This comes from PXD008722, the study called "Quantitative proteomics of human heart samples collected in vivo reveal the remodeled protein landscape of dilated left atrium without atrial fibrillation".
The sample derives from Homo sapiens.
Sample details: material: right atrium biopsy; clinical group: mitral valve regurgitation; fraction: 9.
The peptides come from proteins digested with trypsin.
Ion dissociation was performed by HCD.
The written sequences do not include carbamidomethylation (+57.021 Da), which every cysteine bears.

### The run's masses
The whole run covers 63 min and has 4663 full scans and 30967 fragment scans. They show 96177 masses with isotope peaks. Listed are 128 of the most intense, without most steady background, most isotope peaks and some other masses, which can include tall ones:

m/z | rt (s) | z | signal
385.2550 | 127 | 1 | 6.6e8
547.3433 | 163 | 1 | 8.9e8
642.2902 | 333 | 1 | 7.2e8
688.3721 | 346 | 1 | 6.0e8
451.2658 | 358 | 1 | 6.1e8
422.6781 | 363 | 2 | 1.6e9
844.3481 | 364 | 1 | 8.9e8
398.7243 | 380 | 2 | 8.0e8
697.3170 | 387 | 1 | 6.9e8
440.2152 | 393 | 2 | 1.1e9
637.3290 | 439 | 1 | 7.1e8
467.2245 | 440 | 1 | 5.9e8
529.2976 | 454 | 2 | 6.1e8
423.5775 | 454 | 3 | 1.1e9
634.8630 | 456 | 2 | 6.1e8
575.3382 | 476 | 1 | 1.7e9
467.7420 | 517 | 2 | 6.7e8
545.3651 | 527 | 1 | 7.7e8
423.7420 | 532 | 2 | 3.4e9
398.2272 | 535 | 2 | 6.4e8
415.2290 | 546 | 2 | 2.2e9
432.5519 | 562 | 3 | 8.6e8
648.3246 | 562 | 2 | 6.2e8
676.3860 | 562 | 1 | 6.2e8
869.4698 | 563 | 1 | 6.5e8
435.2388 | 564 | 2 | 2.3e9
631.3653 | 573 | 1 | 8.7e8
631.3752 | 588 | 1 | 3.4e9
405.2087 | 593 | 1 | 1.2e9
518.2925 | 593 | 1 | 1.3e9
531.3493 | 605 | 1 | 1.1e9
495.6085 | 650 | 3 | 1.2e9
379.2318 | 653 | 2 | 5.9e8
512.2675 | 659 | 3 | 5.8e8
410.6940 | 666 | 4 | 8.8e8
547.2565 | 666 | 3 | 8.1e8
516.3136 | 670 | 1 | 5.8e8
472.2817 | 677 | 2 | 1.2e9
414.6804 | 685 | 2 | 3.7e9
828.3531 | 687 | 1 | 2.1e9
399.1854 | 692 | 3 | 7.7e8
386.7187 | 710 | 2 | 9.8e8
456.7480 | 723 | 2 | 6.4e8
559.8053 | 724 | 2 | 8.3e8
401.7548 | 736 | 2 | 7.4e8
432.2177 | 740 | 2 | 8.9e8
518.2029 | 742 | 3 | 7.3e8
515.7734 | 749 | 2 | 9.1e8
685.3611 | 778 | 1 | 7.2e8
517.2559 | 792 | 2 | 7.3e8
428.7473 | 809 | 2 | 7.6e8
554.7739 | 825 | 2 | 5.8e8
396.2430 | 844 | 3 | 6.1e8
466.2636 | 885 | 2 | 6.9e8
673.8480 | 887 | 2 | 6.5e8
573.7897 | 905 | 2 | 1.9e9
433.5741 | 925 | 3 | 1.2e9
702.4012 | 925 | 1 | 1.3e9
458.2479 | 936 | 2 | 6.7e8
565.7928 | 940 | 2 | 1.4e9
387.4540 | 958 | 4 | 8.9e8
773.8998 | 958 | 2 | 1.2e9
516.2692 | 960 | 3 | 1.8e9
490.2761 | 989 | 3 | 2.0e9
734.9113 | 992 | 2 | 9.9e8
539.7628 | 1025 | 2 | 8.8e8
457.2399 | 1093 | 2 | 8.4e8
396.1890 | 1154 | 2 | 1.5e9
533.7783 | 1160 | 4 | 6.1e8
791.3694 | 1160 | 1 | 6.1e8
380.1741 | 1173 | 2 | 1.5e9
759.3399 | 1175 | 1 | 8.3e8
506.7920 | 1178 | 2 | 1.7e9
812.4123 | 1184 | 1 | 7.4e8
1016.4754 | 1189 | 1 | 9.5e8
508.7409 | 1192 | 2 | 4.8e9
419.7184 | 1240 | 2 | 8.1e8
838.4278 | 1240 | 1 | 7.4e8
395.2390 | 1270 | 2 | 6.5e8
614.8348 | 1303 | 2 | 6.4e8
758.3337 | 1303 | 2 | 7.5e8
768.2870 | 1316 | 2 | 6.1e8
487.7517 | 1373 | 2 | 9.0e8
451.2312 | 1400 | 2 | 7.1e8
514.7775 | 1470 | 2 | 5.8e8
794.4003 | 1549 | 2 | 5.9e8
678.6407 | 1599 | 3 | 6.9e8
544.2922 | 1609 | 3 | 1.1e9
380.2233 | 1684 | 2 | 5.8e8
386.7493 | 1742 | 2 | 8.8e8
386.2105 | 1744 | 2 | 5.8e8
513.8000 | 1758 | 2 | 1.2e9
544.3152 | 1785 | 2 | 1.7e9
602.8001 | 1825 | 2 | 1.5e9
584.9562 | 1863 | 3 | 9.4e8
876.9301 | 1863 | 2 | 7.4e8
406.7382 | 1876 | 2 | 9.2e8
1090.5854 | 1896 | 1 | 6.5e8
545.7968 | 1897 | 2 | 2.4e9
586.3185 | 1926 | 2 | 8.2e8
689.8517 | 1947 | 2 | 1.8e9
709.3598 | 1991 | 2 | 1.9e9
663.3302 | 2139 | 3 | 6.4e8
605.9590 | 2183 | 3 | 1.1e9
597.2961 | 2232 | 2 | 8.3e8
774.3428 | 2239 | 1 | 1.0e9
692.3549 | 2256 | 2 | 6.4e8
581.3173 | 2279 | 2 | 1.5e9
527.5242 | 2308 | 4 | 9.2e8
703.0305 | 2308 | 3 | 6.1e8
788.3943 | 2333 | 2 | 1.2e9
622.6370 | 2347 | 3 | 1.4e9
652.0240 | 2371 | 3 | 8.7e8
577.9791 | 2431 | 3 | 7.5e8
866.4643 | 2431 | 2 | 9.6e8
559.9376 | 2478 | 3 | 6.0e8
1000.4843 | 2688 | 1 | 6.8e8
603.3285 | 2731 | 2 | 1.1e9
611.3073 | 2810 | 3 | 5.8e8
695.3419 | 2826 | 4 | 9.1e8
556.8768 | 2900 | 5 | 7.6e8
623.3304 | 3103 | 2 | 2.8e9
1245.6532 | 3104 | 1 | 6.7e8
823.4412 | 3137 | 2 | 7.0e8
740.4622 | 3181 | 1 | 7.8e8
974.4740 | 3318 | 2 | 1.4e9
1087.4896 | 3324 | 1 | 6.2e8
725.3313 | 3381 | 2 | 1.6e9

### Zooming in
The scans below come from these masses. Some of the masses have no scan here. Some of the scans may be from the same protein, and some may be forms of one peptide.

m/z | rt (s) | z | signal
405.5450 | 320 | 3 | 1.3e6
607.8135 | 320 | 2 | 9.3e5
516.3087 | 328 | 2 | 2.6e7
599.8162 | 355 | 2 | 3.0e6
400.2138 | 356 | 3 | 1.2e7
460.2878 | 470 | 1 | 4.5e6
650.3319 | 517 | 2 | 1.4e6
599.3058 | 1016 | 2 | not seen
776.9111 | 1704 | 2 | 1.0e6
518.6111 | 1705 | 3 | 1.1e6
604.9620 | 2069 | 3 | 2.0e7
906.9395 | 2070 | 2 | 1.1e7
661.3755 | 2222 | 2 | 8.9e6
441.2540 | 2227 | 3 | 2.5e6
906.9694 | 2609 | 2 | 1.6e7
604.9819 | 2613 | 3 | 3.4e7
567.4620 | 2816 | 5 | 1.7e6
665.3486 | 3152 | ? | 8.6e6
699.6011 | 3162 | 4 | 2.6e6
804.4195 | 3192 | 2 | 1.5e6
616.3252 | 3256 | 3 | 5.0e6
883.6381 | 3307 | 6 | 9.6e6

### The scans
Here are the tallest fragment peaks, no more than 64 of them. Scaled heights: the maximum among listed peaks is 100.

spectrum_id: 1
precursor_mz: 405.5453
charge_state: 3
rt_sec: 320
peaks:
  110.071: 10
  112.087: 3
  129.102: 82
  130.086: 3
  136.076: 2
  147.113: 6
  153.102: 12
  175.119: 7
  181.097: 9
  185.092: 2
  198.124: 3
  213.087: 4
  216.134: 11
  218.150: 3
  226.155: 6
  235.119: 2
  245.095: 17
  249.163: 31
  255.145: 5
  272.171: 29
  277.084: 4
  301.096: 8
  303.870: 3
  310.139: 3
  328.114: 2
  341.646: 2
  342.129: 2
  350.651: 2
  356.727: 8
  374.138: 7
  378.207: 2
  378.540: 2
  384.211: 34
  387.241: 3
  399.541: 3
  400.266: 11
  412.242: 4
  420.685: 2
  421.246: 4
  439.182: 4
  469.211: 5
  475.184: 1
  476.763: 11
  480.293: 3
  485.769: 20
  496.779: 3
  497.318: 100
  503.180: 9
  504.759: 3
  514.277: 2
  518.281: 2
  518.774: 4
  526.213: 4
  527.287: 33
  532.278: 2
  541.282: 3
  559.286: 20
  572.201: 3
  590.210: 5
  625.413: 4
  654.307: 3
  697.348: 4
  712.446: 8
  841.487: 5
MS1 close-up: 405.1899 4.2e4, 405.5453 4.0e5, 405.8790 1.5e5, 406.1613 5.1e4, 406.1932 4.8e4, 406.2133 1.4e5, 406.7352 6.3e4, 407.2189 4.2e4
Sequences that fit:
* PM(ox)EESKPKPR - secure
Protein: Troponin T, cardiac muscle (TNNT2, P45379)
Fragment matches: {"y1": 175.12, "y2": 272.17, "y3": 400.27, "y4": 497.32, "y4^2+": 249.16, "y5": 625.41, "y6": 712.45, "y6^2+": 356.73, "y7": 841.49, "y7^2+": 421.25, "y8^2+": 485.77, "y9^2+": 559.29, "b2": 245.10, "b3": 374.14, "b4": 503.18, "b5": 590.21, "y2-NH3": 255.15, "y4-NH3": 480.29, "y7-H2O^2+": 412.24, "y8-H2O^2+": 476.76, "y9-CH4SO^2+": 527.29, "b2-CH4SO": 181.10, "b3-CH4SO": 310.14, "b4-CH4SO": 439.18, "b5-CH4SO": 526.21, "b5-H2O": 572.20, "b6-CH4SO": 654.31, "b6-H2O^2+": 350.65, "a4": 475.18, "p-CH4SO^3+": 384.21, "p-H2O^3+": 399.54, "internal SK-H2O": 198.12, "internal SK": 216.13, "internal KP": 226.16, "internal M(ox)E": 277.08, "R-NH3 immonium": 112.09}

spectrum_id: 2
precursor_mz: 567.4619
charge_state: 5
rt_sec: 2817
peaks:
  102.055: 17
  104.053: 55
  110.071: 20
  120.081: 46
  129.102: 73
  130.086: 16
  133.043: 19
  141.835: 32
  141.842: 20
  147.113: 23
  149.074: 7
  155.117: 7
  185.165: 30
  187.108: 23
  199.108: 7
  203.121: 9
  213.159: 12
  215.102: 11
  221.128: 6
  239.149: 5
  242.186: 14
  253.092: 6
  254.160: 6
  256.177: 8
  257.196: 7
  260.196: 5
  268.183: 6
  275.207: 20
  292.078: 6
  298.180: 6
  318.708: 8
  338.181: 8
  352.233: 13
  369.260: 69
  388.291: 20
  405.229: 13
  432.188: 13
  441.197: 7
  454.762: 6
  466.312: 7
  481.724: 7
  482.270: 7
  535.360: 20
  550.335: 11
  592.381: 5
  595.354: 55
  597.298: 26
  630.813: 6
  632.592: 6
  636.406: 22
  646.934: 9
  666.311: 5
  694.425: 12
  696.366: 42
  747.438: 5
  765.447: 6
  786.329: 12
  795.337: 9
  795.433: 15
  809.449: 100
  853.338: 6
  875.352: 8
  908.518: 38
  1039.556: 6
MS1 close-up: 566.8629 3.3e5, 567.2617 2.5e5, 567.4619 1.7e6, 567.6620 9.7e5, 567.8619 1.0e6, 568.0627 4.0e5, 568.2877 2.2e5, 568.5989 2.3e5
Sequences that fit: none found

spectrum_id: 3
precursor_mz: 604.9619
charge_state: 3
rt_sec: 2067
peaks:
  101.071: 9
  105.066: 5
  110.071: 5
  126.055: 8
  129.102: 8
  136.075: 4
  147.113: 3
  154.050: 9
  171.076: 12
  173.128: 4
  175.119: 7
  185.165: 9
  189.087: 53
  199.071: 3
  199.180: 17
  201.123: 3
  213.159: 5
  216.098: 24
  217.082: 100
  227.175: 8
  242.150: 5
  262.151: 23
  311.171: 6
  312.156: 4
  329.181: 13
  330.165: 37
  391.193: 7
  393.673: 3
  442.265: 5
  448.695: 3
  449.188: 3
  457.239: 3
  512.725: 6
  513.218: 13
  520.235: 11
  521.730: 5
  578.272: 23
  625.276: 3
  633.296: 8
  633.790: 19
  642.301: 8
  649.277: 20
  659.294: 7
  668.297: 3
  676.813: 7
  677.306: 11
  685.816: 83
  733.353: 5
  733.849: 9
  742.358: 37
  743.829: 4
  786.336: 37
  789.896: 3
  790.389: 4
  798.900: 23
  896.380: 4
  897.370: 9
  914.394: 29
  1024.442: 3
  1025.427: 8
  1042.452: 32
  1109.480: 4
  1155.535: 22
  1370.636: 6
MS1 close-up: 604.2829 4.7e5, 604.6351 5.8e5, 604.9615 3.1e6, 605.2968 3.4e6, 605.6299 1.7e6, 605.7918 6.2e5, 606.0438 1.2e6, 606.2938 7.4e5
Sequences that fit:
* SELLSQLQQHEEESR - secure
Protein: Small ribosomal subunit protein mS31 (MRPS31, Q92665)
Fragment matches: {"y1": 175.12, "y2": 262.15, "y3": 391.19, "y4": 520.24, "y5": 649.28, "y6": 786.34, "y6^2+": 393.67, "y7": 914.39, "y8": 1042.45, "y8^2+": 521.73, "y9": 1155.54, "y9^2+": 578.27, "y10^2+": 642.30, "y11": 1370.64, "y11^2+": 685.82, "y12^2+": 742.36, "y13^2+": 798.90, "b2": 217.08, "b3": 330.17, "y7-H2O": 896.38, "y7-NH3": 897.37, "y7-H2O^2+": 448.70, "y7-NH3^2+": 449.19, "y8-H2O": 1024.44, "y8-NH3": 1025.43, "y8-H2O^2+": 512.73, "y8-NH3^2+": 513.22, "y10-H2O^2+": 633.30, "y10-NH3^2+": 633.79, "y11-H2O^2+": 676.81, "y11-NH3^2+": 677.31, "y12-H2O^2+": 733.35, "y12-NH3^2+": 733.85, "y13-H2O^2+": 789.90, "y13-NH3^2+": 790.39, "b2-H2O": 199.07, "b3-H2O": 312.16, "a2": 189.09, "internal LS-CO": 173.13, "internal LL-CO": 199.18, "internal LS": 201.12, "internal SQ": 216.10, "internal LL": 227.18, "internal QL": 242.15, "internal LSQ-H2O": 311.17, "internal LSQ": 329.18, "internal LLSQ": 442.27, "internal SQLQ": 457.24, "Q immonium": 101.07, "H immonium": 110.07}

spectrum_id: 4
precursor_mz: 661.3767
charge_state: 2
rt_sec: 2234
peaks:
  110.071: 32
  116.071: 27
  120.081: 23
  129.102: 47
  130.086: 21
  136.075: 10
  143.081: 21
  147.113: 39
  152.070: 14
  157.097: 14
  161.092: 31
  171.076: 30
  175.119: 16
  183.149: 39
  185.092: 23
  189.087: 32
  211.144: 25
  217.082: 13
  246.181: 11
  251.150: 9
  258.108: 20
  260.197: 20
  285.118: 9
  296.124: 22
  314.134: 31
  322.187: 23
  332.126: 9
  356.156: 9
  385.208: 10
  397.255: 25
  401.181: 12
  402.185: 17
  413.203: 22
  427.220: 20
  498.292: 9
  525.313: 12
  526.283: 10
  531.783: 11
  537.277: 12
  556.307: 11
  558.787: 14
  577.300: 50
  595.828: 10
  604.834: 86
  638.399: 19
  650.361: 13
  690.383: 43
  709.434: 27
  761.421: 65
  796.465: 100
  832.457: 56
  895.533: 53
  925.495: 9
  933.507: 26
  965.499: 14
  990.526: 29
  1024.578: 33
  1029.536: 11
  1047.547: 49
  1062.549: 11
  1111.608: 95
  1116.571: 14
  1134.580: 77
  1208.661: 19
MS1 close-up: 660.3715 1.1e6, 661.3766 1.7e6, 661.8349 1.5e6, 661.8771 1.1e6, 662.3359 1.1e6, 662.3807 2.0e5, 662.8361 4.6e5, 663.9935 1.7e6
Sequences that fit:
* LPSEVSALQHLK - secure
Protein: Leucine-rich repeat-containing protein 20 (LRRC20, Q8TCA0)
Fragment matches: {"y1": 147.11, "y2": 260.20, "y3": 397.26, "y4": 525.31, "y5": 638.40, "y6": 709.43, "y7": 796.47, "y8": 895.53, "y9": 1024.58, "y10": 1111.61, "y10^2+": 556.31, "y11": 1208.66, "y11^2+": 604.83, "b2": 211.14, "b4": 427.22, "b5": 526.28, "b9": 925.50, "b10": 1062.55, "b10^2+": 531.78, "y1-H2O": 129.10, "y1-NH3": 130.09, "y11-H2O^2+": 595.83, "a2": 183.15, "a5": 498.29, "internal PS-CO": 157.10, "internal PS": 185.09, "internal SE-CO": 189.09, "internal SE": 217.08, "internal HL": 251.15, "internal PSE-H2O": 296.12, "internal PSE": 314.13, "internal PSEV": 413.20, "H immonium": 110.07}

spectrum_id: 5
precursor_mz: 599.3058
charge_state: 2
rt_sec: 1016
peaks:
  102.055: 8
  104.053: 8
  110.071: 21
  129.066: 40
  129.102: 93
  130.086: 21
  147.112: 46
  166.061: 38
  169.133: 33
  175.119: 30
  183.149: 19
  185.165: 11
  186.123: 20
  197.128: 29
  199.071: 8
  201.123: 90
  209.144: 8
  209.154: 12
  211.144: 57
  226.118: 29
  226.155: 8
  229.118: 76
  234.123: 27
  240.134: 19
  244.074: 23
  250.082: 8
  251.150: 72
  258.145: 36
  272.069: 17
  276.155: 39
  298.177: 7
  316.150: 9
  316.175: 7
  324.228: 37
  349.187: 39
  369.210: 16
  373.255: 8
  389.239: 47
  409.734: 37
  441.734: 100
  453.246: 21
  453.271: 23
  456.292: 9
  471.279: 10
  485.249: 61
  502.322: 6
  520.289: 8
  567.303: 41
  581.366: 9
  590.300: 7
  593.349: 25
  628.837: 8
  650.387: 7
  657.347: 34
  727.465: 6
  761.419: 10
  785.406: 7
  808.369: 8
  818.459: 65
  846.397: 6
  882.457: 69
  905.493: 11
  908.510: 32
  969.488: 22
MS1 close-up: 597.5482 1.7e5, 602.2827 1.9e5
Sequences that fit:
* DLSPQHM(ox)VVR - secure
Protein: Histidine--tRNA ligase, mitochondrial (HARS2, P49590)
Fragment matches: {"y1": 175.12, "y3": 373.26, "y4": 520.29, "y5": 657.35, "y6": 785.41, "y7": 882.46, "y7^2+": 441.73, "y8": 969.49, "y8^2+": 485.25, "b2": 229.12, "b3": 316.15, "y4-CH4SO": 456.29, "y5-CH4SO": 593.35, "y7-CH4SO": 818.46, "y7-CH4SO^2+": 409.73, "y8-CH4SO": 905.49, "y8-CH4SO^2+": 453.25, "a2": 201.12, "p-CH4SO^2+": 567.30, "p-H2O^2+": 590.30, "internal LSP": 298.18, "M immonium": 104.05, "H immonium": 110.07}

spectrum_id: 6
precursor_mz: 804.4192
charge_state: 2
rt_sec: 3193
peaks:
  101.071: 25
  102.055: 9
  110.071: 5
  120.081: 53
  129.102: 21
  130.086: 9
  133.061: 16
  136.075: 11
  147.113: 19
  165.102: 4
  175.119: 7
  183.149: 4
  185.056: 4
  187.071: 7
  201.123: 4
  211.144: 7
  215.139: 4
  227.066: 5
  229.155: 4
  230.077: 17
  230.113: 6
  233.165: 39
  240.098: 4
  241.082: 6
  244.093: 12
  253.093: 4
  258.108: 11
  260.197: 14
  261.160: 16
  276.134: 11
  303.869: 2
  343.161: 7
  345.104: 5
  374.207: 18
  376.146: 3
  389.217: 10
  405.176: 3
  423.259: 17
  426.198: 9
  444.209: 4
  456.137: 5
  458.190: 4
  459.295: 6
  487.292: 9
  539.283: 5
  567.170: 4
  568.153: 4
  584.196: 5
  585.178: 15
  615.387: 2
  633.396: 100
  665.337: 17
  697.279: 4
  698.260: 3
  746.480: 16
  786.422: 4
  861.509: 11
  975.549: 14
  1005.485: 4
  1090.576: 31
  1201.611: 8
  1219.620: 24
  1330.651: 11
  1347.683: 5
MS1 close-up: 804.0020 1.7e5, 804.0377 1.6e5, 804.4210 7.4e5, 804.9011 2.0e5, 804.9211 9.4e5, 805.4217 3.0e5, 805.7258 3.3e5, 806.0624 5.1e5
Sequences that fit:
* LFQEDNDIPLYLK - secure
Protein: Cytochrome c oxidase subunit 7A1, mitochondrial (COX7A1, P24310)
Fragment matches: {"y1": 147.11, "y2": 260.20, "y3": 423.26, "y5": 633.40, "y6": 746.48, "y7": 861.51, "y8": 975.55, "y9": 1090.58, "y10": 1219.62, "y11": 1347.68, "b2": 261.16, "b3": 389.22, "y1-H2O": 129.10, "y1-NH3": 130.09, "y10-H2O": 1201.61, "y11-H2O^2+": 665.34, "a2": 233.17, "internal IP-CO": 183.15, "internal IP": 211.14, "internal DN": 230.08, "internal QE-CO": 230.11, "internal QE-H2O": 240.10, "internal QE": 258.11, "internal FQ": 276.13, "internal NDI": 343.16, "internal DND": 345.10, "internal PLY": 374.21, "internal FQE": 405.18, "internal DNDI": 458.19, "internal IPLY": 487.29, "Q immonium": 101.07, "E immonium": 102.06, "F immonium": 120.08, "Y immonium": 136.08}

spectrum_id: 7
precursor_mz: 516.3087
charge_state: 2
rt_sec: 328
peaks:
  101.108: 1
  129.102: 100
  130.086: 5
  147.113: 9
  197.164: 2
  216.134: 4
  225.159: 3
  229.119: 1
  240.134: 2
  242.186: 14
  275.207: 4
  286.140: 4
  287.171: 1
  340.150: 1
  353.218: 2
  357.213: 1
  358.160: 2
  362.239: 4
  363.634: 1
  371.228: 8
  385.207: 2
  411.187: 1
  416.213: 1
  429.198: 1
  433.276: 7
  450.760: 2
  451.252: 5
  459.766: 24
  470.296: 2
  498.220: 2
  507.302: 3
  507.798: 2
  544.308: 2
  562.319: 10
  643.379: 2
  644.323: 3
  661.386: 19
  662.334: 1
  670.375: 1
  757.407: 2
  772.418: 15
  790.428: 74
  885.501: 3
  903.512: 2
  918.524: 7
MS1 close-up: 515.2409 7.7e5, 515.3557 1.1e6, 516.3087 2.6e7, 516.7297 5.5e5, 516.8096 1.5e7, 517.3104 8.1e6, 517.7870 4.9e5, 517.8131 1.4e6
Sequences that fit:
* LKEVEASKK - secure
Protein: Protein kinase C and casein kinase substrate in neurons protein 3 (PACSIN3, Q9UKS6)
Fragment matches: {"y1": 147.11, "y2": 275.21, "y3": 362.24, "y4": 433.28, "y5": 562.32, "y6": 661.39, "y7": 790.43, "y8": 918.52, "y8^2+": 459.77, "b2": 242.19, "b3": 371.23, "b4": 470.30, "b6": 670.38, "b7": 757.41, "b8": 885.50, "y1-H2O": 129.10, "y1-NH3": 130.09, "y5-H2O": 544.31, "y6-H2O": 643.38, "y7-H2O": 772.42, "y8-H2O^2+": 450.76, "y8-NH3^2+": 451.25, "b2-NH3": 225.16, "b3-H2O": 353.22, "p-H2O^2+": 507.30, "p-NH3^2+": 507.80, "internal SK": 216.13, "internal EV": 229.12, "internal ASK": 287.17, "internal EVE-H2O": 340.15, "internal KEV": 357.21, "internal EVE": 358.16, "internal EASK": 416.21, "internal EVEA": 429.20, "K immonium": 101.11}

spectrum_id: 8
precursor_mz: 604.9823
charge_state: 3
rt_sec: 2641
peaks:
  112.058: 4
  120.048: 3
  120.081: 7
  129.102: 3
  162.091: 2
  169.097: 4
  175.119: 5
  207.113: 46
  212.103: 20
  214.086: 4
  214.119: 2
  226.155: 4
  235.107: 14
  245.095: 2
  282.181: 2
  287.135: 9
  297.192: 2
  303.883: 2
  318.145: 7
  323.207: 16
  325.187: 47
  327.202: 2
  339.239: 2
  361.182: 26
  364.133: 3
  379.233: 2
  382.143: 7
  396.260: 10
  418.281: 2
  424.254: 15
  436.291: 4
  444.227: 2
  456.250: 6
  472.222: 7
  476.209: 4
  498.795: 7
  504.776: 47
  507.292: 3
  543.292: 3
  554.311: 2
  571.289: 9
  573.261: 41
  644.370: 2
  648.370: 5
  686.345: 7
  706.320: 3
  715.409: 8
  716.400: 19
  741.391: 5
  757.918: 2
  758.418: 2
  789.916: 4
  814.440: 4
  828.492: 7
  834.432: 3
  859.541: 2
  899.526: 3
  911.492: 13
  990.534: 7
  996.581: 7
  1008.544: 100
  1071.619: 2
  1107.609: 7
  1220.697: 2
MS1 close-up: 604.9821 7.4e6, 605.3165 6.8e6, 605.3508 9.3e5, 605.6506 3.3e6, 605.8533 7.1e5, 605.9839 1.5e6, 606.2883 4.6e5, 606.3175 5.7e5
Sequences that fit:
* SFM(ox)PNLVPPKIPDGER - secure
Protein: Troponin T, cardiac muscle (TNNT2, P45379)
Fragment matches: {"y1": 175.12, "y3": 361.18, "y4": 476.21, "y5": 573.26, "y5^2+": 287.14, "y6": 686.35, "y7": 814.44, "y8": 911.49, "y8^2+": 456.25, "y9": 1008.54, "y9^2+": 504.78, "y10": 1107.61, "y10^2+": 554.31, "y11": 1220.70, "y13^2+": 716.40, "y14^2+": 789.92, "b2": 235.11, "b3": 382.14, "b6": 706.32, "y9-H2O": 990.53, "y14-CH4SO^2+": 757.92, "b3-CH4SO": 318.15, "b3-H2O": 364.13, "b7-CH4SO": 741.39, "a2": 207.11, "internal PN": 212.10, "internal PK": 226.16, "internal M(ox)P": 245.10, "internal PPK": 323.21, "internal PNL": 325.19, "internal NLV": 327.20, "internal PKI": 339.24, "internal PNLV": 424.25, "internal PPKI": 436.29, "internal M(ox)PNL": 472.22, "internal PPKIPD": 648.37, "F immonium": 120.08, "y14-CH4SO^2+ 13C": 758.42}

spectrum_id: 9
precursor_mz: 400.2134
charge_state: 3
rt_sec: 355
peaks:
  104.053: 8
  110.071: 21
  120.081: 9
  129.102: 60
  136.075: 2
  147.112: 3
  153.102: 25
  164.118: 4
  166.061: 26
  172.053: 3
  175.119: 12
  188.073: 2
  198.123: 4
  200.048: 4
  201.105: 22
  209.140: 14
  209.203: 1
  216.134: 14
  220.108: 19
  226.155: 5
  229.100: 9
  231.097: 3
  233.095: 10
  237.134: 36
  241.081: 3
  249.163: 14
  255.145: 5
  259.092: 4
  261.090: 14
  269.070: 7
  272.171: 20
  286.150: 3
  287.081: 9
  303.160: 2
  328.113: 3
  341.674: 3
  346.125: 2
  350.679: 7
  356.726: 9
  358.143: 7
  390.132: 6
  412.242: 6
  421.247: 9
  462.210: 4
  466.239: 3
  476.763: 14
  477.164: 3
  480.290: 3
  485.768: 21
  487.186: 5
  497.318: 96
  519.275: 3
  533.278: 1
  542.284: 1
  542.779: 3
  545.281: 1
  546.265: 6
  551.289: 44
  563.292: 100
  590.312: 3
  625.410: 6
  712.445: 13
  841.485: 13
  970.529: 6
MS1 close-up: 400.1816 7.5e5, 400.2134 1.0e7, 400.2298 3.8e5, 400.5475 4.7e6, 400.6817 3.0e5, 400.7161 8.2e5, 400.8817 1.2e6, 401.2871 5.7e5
Compared with scan 1, this peptide measures about 16.00 Da lighter. The peaks in common include scan 1's y4, y4^2+, y5, y6, y6^2+, y7, y7^2+ and y8^2+. Moved by the same mass, divided by the ion's charge: that scan's b2 to 229.10, b3 to 358.14, b4 to 487.19, y9^2+ to 551.29.
Sequences that fit:
* PMEESKPKPR - secure
Protein: Troponin T, cardiac muscle (TNNT2, P45379)
Fragment matches: {"y1": 175.12, "y2": 272.17, "y4": 497.32, "y4^2+": 249.16, "y5": 625.41, "y6": 712.45, "y6^2+": 356.73, "y7": 841.49, "y7^2+": 421.25, "y8": 970.53, "y8^2+": 485.77, "y9^2+": 551.29, "b2": 229.10, "b3": 358.14, "b4": 487.19, "y2-NH3": 255.15, "y4-NH3": 480.29, "y7-H2O^2+": 412.24, "y8-H2O^2+": 476.76, "y9-H2O^2+": 542.28, "y9-NH3^2+": 542.78, "a2": 201.11, "internal SK-H2O": 198.12, "internal SK": 216.13, "internal KP": 226.16, "internal EE-CO": 231.10, "internal ME-CO": 233.10, "internal EE-H2O": 241.08, "internal EE": 259.09, "internal ME": 261.09, "internal EES-H2O": 328.11, "internal EES": 346.13, "internal MEE": 390.13, "internal MEES": 477.16, "M immonium": 104.05}

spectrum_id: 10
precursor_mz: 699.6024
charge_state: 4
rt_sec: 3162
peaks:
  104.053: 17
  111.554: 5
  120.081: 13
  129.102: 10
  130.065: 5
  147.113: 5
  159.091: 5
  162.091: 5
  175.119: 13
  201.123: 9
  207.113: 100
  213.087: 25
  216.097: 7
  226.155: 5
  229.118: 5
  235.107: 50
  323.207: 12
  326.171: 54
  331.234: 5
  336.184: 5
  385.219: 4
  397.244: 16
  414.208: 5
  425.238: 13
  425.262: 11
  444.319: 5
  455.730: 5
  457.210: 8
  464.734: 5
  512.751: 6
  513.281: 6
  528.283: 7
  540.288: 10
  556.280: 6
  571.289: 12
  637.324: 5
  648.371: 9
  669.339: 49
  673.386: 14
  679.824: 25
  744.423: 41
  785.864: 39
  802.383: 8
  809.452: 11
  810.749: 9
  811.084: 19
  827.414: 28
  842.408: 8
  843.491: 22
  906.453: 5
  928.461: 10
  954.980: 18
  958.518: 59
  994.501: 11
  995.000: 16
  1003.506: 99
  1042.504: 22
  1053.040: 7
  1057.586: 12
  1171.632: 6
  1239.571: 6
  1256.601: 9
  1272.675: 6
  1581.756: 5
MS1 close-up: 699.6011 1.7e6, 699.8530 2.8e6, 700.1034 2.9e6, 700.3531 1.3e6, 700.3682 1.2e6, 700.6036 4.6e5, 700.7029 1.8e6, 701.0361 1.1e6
Sequences that fit:
* SFMPN(deam)LVPPKIPDGERVDFDDIHR - favoured
* SFMPNLVPPKIPDGERVDFDDIHR selected as M+1 - outside chance
The extra dalton could be deamidation or an isotope peak.
Protein: Troponin T, cardiac muscle (TNNT2, P45379)
Fragment matches for the leading candidate: {"y1": 175.12, "y3": 425.26, "y4": 540.29, "y6": 802.38, "y11^2+": 679.82, "y13^2+": 785.86, "y14^2+": 842.41, "y15^2+": 906.45, "y16^2+": 954.98, "y17^2+": 1003.51, "y17^3+": 669.34, "y18^2+": 1053.04, "y21^3+": 810.75, "b2": 235.11, "y17-H2O^2+": 994.50, "y17-NH3^2+": 995.00, "a2": 207.11, "internal N(deam)L-CO": 201.12, "internal PN(deam)": 213.09, "internal PK": 226.16, "internal N(deam)L": 229.12, "internal PPK": 323.21, "internal PN(deam)L": 326.17, "internal ERV": 385.22, "internal PN(deam)LV": 425.24, "internal MPN(deam)L": 457.21, "internal PPKIPD": 648.37, "M immonium": 104.05, "F immonium": 120.08, "y21^3+ 13C": 811.08}

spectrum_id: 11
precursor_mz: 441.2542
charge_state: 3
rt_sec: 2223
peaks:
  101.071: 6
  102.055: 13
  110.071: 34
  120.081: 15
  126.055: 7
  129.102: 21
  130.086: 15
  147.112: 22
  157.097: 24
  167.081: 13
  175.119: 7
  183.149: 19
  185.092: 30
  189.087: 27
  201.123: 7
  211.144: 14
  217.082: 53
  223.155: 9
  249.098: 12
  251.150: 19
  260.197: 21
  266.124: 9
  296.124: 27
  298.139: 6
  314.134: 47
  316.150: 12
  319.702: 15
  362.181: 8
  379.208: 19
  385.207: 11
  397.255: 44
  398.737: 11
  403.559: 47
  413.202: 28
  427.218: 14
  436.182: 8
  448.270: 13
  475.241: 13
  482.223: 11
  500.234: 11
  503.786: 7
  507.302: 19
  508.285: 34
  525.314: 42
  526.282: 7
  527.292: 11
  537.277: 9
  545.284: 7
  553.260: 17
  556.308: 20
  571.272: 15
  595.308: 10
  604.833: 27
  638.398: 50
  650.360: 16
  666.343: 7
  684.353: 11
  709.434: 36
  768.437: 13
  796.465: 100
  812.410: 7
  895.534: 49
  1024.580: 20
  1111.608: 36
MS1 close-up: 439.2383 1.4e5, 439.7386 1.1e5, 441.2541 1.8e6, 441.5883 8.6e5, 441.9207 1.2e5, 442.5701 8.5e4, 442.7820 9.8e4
The same neutral mass as scan 4, in a different charge state and at about the same time. Recurring here: that scan's y5, y6, y7, y8, y9, y10, y10^2+ and y11^2+.
Sequences that fit:
* LPSEVSALQHLK - secure
Protein: Leucine-rich repeat-containing protein 20 (LRRC20, Q8TCA0)
Fragment matches: {"y1": 147.11, "y2": 260.20, "y3": 397.26, "y4": 525.31, "y5": 638.40, "y5^2+": 319.70, "y6": 709.43, "y7": 796.47, "y7^2+": 398.74, "y8": 895.53, "y8^2+": 448.27, "y9": 1024.58, "y10": 1111.61, "y10^2+": 556.31, "y11^2+": 604.83, "y11^3+": 403.56, "b2": 211.14, "b4": 427.22, "b5": 526.28, "b7": 684.35, "y1-H2O": 129.10, "y1-NH3": 130.09, "y4-H2O": 507.30, "y9-H2O^2+": 503.79, "b6-H2O": 595.31, "b7-H2O": 666.34, "a2": 183.15, "internal PS-CO": 157.10, "internal PS-H2O": 167.08, "internal PS": 185.09, "internal SE-CO": 189.09, "internal SE": 217.08, "internal HL-CO": 223.16, "internal HL": 251.15, "internal QH": 266.12, "internal PSE-H2O": 296.12, "internal SEV-H2O": 298.14, "internal PSE": 314.13, "internal SEV": 316.15, "internal LQH": 379.21, "internal PSEV": 413.20, "internal PSEVS": 500.23, "internal PSEVSA": 571.27, "Q immonium": 101.07, "E immonium": 102.06, "H immonium": 110.07}

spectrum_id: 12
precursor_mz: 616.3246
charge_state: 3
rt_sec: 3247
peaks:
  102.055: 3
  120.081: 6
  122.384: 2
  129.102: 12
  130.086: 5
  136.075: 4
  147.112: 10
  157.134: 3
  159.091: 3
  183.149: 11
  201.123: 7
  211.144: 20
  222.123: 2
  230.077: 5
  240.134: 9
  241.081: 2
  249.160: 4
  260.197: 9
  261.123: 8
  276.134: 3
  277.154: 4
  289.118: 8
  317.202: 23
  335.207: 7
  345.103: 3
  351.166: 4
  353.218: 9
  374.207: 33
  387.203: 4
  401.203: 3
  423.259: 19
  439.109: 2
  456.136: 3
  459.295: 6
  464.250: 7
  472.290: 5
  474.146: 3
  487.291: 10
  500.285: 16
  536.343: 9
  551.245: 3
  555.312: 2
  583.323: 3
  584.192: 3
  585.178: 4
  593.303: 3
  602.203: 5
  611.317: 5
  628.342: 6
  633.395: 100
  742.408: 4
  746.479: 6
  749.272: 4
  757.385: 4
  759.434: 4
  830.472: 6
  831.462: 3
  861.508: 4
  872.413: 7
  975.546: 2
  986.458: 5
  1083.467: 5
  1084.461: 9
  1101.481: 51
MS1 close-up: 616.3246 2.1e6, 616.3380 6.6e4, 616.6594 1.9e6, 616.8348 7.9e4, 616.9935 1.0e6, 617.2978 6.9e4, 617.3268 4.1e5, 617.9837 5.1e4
Compared with scan 6, this peptide measures about 239.13 Da heavier. Shared peaks include scan 6's y1, y2, y3, y5, y6, y7 and y8. Moved by the same mass: scan 6's b2 to 500.29 (b4 here), b3 to 628.34 (b5 here).
Sequences that fit:
* (pyro)-QKLFQEDNDIPLYLK - secure
Protein: Cytochrome c oxidase subunit 7A1, mitochondrial (COX7A1, P24310)
Fragment matches: {"y1": 147.11, "y2": 260.20, "y3": 423.26, "y4": 536.34, "y5": 633.40, "y5^2+": 317.20, "y6": 746.48, "y7": 861.51, "y8": 975.55, "b2": 240.13, "b3": 353.22, "b4": 500.29, "b5": 628.34, "b6": 757.39, "b7": 872.41, "b8": 986.46, "b9": 1101.48, "b9^2+": 551.25, "y1-H2O": 129.10, "y1-NH3": 130.09, "b2-H2O": 222.12, "b3-H2O": 335.21, "b5-NH3": 611.32, "b9-H2O": 1083.47, "b9-NH3": 1084.46, "a4": 472.29, "internal IP-CO": 183.15, "internal IP": 211.14, "internal DN": 230.08, "internal LY-CO": 249.16, "internal FQ": 276.13, "internal LY": 277.15, "internal DND": 345.10, "internal PLY": 374.21, "internal EDND": 474.15, "internal IPLY": 487.29, "E immonium": 102.06, "F immonium": 120.08, "Y immonium": 136.08}

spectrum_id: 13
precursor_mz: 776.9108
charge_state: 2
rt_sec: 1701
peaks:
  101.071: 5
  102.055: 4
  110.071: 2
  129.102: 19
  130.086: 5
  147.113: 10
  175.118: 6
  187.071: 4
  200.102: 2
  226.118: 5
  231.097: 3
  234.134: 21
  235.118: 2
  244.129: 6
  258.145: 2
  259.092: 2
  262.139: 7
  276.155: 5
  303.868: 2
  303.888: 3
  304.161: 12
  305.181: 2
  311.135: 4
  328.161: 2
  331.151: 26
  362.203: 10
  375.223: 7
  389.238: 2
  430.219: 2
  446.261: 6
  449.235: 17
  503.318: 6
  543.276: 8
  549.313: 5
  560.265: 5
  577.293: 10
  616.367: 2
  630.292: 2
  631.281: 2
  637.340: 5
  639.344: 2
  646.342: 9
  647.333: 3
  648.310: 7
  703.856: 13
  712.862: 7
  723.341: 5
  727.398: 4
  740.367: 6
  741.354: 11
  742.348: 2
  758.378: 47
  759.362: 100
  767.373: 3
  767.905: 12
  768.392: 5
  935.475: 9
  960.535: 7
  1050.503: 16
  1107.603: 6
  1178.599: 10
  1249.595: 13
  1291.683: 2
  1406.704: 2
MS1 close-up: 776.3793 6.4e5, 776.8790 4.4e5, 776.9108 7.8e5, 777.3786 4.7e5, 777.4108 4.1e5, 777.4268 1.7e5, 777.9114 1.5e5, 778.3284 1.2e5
Sequences that fit:
* FRAICSSIDKLDK - probable
Protein: Histidine--tRNA ligase, mitochondrial (HARS2, P49590)
Fragment matches: {"y1": 147.11, "y2": 262.14, "y3": 375.22, "y4": 503.32, "b8": 935.48, "b9": 1050.50, "b10": 1178.60, "b11": 1291.68, "b11^2+": 646.34, "b12": 1406.70, "b12^2+": 703.86, "y1-H2O": 129.10, "y1-NH3": 130.09, "y2-H2O": 244.13, "b11-H2O^2+": 637.34, "p-H2O^2+": 767.91, "p-NH3^2+": 768.39}
Probably co-isolated: EEGEFTDKVQIEK, 2+, precursor 776.38. Ions: b2 259.09, y2 276.16, y3 389.24, y5 616.37, y8 960.54, y9 1107.60

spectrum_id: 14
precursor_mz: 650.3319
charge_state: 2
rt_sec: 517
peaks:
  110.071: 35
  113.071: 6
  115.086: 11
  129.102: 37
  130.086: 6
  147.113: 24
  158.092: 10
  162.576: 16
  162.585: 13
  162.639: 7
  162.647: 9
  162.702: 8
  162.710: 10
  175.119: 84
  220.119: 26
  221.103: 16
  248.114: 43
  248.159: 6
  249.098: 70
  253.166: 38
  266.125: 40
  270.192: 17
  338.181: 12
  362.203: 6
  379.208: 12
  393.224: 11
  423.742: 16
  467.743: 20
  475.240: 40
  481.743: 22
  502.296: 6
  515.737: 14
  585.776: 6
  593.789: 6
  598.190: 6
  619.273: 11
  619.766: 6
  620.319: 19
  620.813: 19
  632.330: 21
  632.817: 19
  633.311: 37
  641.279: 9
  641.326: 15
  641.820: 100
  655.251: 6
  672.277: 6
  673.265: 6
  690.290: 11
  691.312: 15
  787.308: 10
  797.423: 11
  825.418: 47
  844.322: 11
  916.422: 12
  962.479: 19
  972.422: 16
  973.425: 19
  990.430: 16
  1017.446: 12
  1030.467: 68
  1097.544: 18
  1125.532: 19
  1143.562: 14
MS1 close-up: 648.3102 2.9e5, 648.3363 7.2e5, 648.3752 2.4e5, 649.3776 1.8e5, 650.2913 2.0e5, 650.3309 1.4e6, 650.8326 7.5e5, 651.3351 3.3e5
Sequences that fit:
* LRGGPQSEHYR - secure
Protein: Ceramide-1-phosphate transfer protein (CPTP, Q5TA50)
Fragment matches: {"y1": 175.12, "y2": 338.18, "y3": 475.24, "y5": 691.31, "y7": 916.42, "y9": 1030.47, "y9^2+": 515.74, "y10^2+": 593.79, "b2": 270.19, "b8": 825.42, "b9": 962.48, "b9^2+": 481.74, "b10": 1125.53, "y1-NH3": 158.09, "b2-NH3": 253.17, "a8": 797.42, "a10": 1097.54, "p-H2O^2+": 641.33, "p-NH3^2+": 641.82, "H immonium": 110.07}

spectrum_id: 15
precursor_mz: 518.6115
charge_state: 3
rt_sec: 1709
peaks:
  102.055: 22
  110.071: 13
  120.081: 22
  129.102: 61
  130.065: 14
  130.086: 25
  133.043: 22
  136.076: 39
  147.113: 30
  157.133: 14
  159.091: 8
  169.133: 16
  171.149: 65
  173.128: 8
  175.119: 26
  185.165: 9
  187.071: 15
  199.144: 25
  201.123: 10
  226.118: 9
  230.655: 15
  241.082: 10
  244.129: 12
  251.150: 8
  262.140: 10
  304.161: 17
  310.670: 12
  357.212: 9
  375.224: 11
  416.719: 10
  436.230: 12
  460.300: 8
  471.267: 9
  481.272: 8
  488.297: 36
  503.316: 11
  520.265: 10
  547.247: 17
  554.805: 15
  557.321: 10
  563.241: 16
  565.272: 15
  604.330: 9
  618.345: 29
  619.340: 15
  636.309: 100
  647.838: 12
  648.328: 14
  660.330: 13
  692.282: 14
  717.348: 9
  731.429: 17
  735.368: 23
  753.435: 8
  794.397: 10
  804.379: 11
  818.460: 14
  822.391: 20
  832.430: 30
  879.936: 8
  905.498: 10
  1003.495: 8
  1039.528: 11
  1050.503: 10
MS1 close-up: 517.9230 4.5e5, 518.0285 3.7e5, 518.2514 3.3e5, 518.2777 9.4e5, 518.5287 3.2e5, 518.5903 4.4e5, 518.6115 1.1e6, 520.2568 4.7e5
Sequences that fit:
* FRAICSSIDKLDK selected as M+1 - secure
Protein: Histidine--tRNA ligase, mitochondrial (HARS2, P49590)
Fragment matches: {"y1": 147.11, "y2": 262.14, "y3": 375.22, "y4": 503.32, "y5": 618.35, "y6": 731.43, "y7": 818.46, "y8": 905.50, "b4": 488.30, "b5": 648.33, "b7": 822.39, "b9": 1050.50, "y1-H2O": 129.10, "y1-NH3": 130.09, "y2-H2O": 244.13, "y3-H2O": 357.21, "b4-NH3": 471.27, "b6-H2O": 717.35, "b7-H2O": 804.38, "a4": 460.30, "a7": 794.40, "F immonium": 120.08, "C(cam) immonium": 133.04}

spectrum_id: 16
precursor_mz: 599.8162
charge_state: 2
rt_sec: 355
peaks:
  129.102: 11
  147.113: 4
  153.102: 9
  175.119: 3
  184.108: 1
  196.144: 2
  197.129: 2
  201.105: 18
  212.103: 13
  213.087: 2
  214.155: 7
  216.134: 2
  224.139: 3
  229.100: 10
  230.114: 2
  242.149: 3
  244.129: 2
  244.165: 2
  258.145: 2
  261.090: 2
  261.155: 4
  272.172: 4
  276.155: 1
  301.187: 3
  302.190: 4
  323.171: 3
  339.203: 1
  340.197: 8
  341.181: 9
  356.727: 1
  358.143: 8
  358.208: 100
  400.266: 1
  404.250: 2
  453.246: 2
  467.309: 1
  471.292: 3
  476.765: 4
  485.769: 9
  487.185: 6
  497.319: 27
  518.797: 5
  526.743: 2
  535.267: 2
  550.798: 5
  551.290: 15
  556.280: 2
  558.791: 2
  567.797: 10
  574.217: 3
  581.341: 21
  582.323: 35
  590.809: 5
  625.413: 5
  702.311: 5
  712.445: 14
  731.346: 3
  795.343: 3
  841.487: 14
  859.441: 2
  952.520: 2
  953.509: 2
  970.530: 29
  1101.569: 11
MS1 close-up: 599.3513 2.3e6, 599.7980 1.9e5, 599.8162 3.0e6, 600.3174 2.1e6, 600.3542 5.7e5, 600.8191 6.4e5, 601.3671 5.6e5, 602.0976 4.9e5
Same neutral mass as scan 9, in a different charge state and at about the same time. Recurring here: scan 9's y4, y5, y6, y6^2+, y7, y8, y8^2+ and y9^2+.
Sequences that fit:
* PMEESKPKPR - secure
Protein: Troponin T, cardiac muscle (TNNT2, P45379)
Fragment matches: {"y1": 175.12, "y2": 272.17, "y3": 400.27, "y4": 497.32, "y5": 625.41, "y6": 712.45, "y6^2+": 356.73, "y7": 841.49, "y8": 970.53, "y8^2+": 485.77, "y9": 1101.57, "y9^2+": 551.29, "b2": 229.10, "b3": 358.14, "b4": 487.19, "b5": 574.22, "b6": 702.31, "y8-H2O": 952.52, "y8-NH3": 953.51, "y8-H2O^2+": 476.77, "a2": 201.11, "p-H2O^2+": 590.81}

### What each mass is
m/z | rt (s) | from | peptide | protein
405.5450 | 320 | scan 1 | PM(ox)EESKPKPR | TNNT2
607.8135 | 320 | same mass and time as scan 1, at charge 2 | PM(ox)EESKPKPR | TNNT2
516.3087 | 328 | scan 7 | LKEVEASKK | PACSIN3
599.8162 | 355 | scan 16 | PMEESKPKPR | TNNT2
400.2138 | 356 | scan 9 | PMEESKPKPR | TNNT2
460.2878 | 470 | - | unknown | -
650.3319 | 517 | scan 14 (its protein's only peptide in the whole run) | LRGGPQSEHYR | CPTP (rests on one peptide)
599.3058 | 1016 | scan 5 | DLSPQHM(ox)VVR | HARS2
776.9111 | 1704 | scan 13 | FRAICSSIDKLDK | HARS2
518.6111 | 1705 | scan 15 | FRAICSSIDKLDK selected as M+1 | HARS2
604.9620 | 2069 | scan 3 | SELLSQLQQHEEESR | MRPS31
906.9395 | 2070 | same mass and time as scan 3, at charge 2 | SELLSQLQQHEEESR | MRPS31
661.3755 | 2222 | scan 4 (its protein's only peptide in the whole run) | LPSEVSALQHLK | LRRC20 (rests on one peptide)
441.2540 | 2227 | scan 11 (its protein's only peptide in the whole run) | LPSEVSALQHLK | LRRC20 (rests on one peptide)
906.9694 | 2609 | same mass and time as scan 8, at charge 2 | SFM(ox)PNLVPPKIPDGER | TNNT2
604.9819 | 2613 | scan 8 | SFM(ox)PNLVPPKIPDGER | TNNT2
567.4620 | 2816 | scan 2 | unknown | -
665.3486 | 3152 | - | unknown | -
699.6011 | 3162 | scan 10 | SFMPN(deam)LVPPKIPDGERVDFDDIHR (uncertain) | TNNT2
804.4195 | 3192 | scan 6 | LFQEDNDIPLYLK | COX7A1
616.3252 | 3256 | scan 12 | (pyro)-QKLFQEDNDIPLYLK | COX7A1
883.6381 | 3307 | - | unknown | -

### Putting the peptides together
- Scans 1, 8, 9, 10 and 16: 3 peptides of Troponin T, cardiac muscle (TNNT2, P45379). These scans cover residues 69-102 of its 298 residues.
- Scans 5, 13 and 15: 2 peptides of Histidine--tRNA ligase, mitochondrial (HARS2, P49590). These scans cover residues 65-74 and 232-244 of its 506 residues.
- Scans 6 and 12: 2 peptides of Cytochrome c oxidase subunit 7A1, mitochondrial (COX7A1, P24310). These scans cover residues 30-44 of its 79 residues.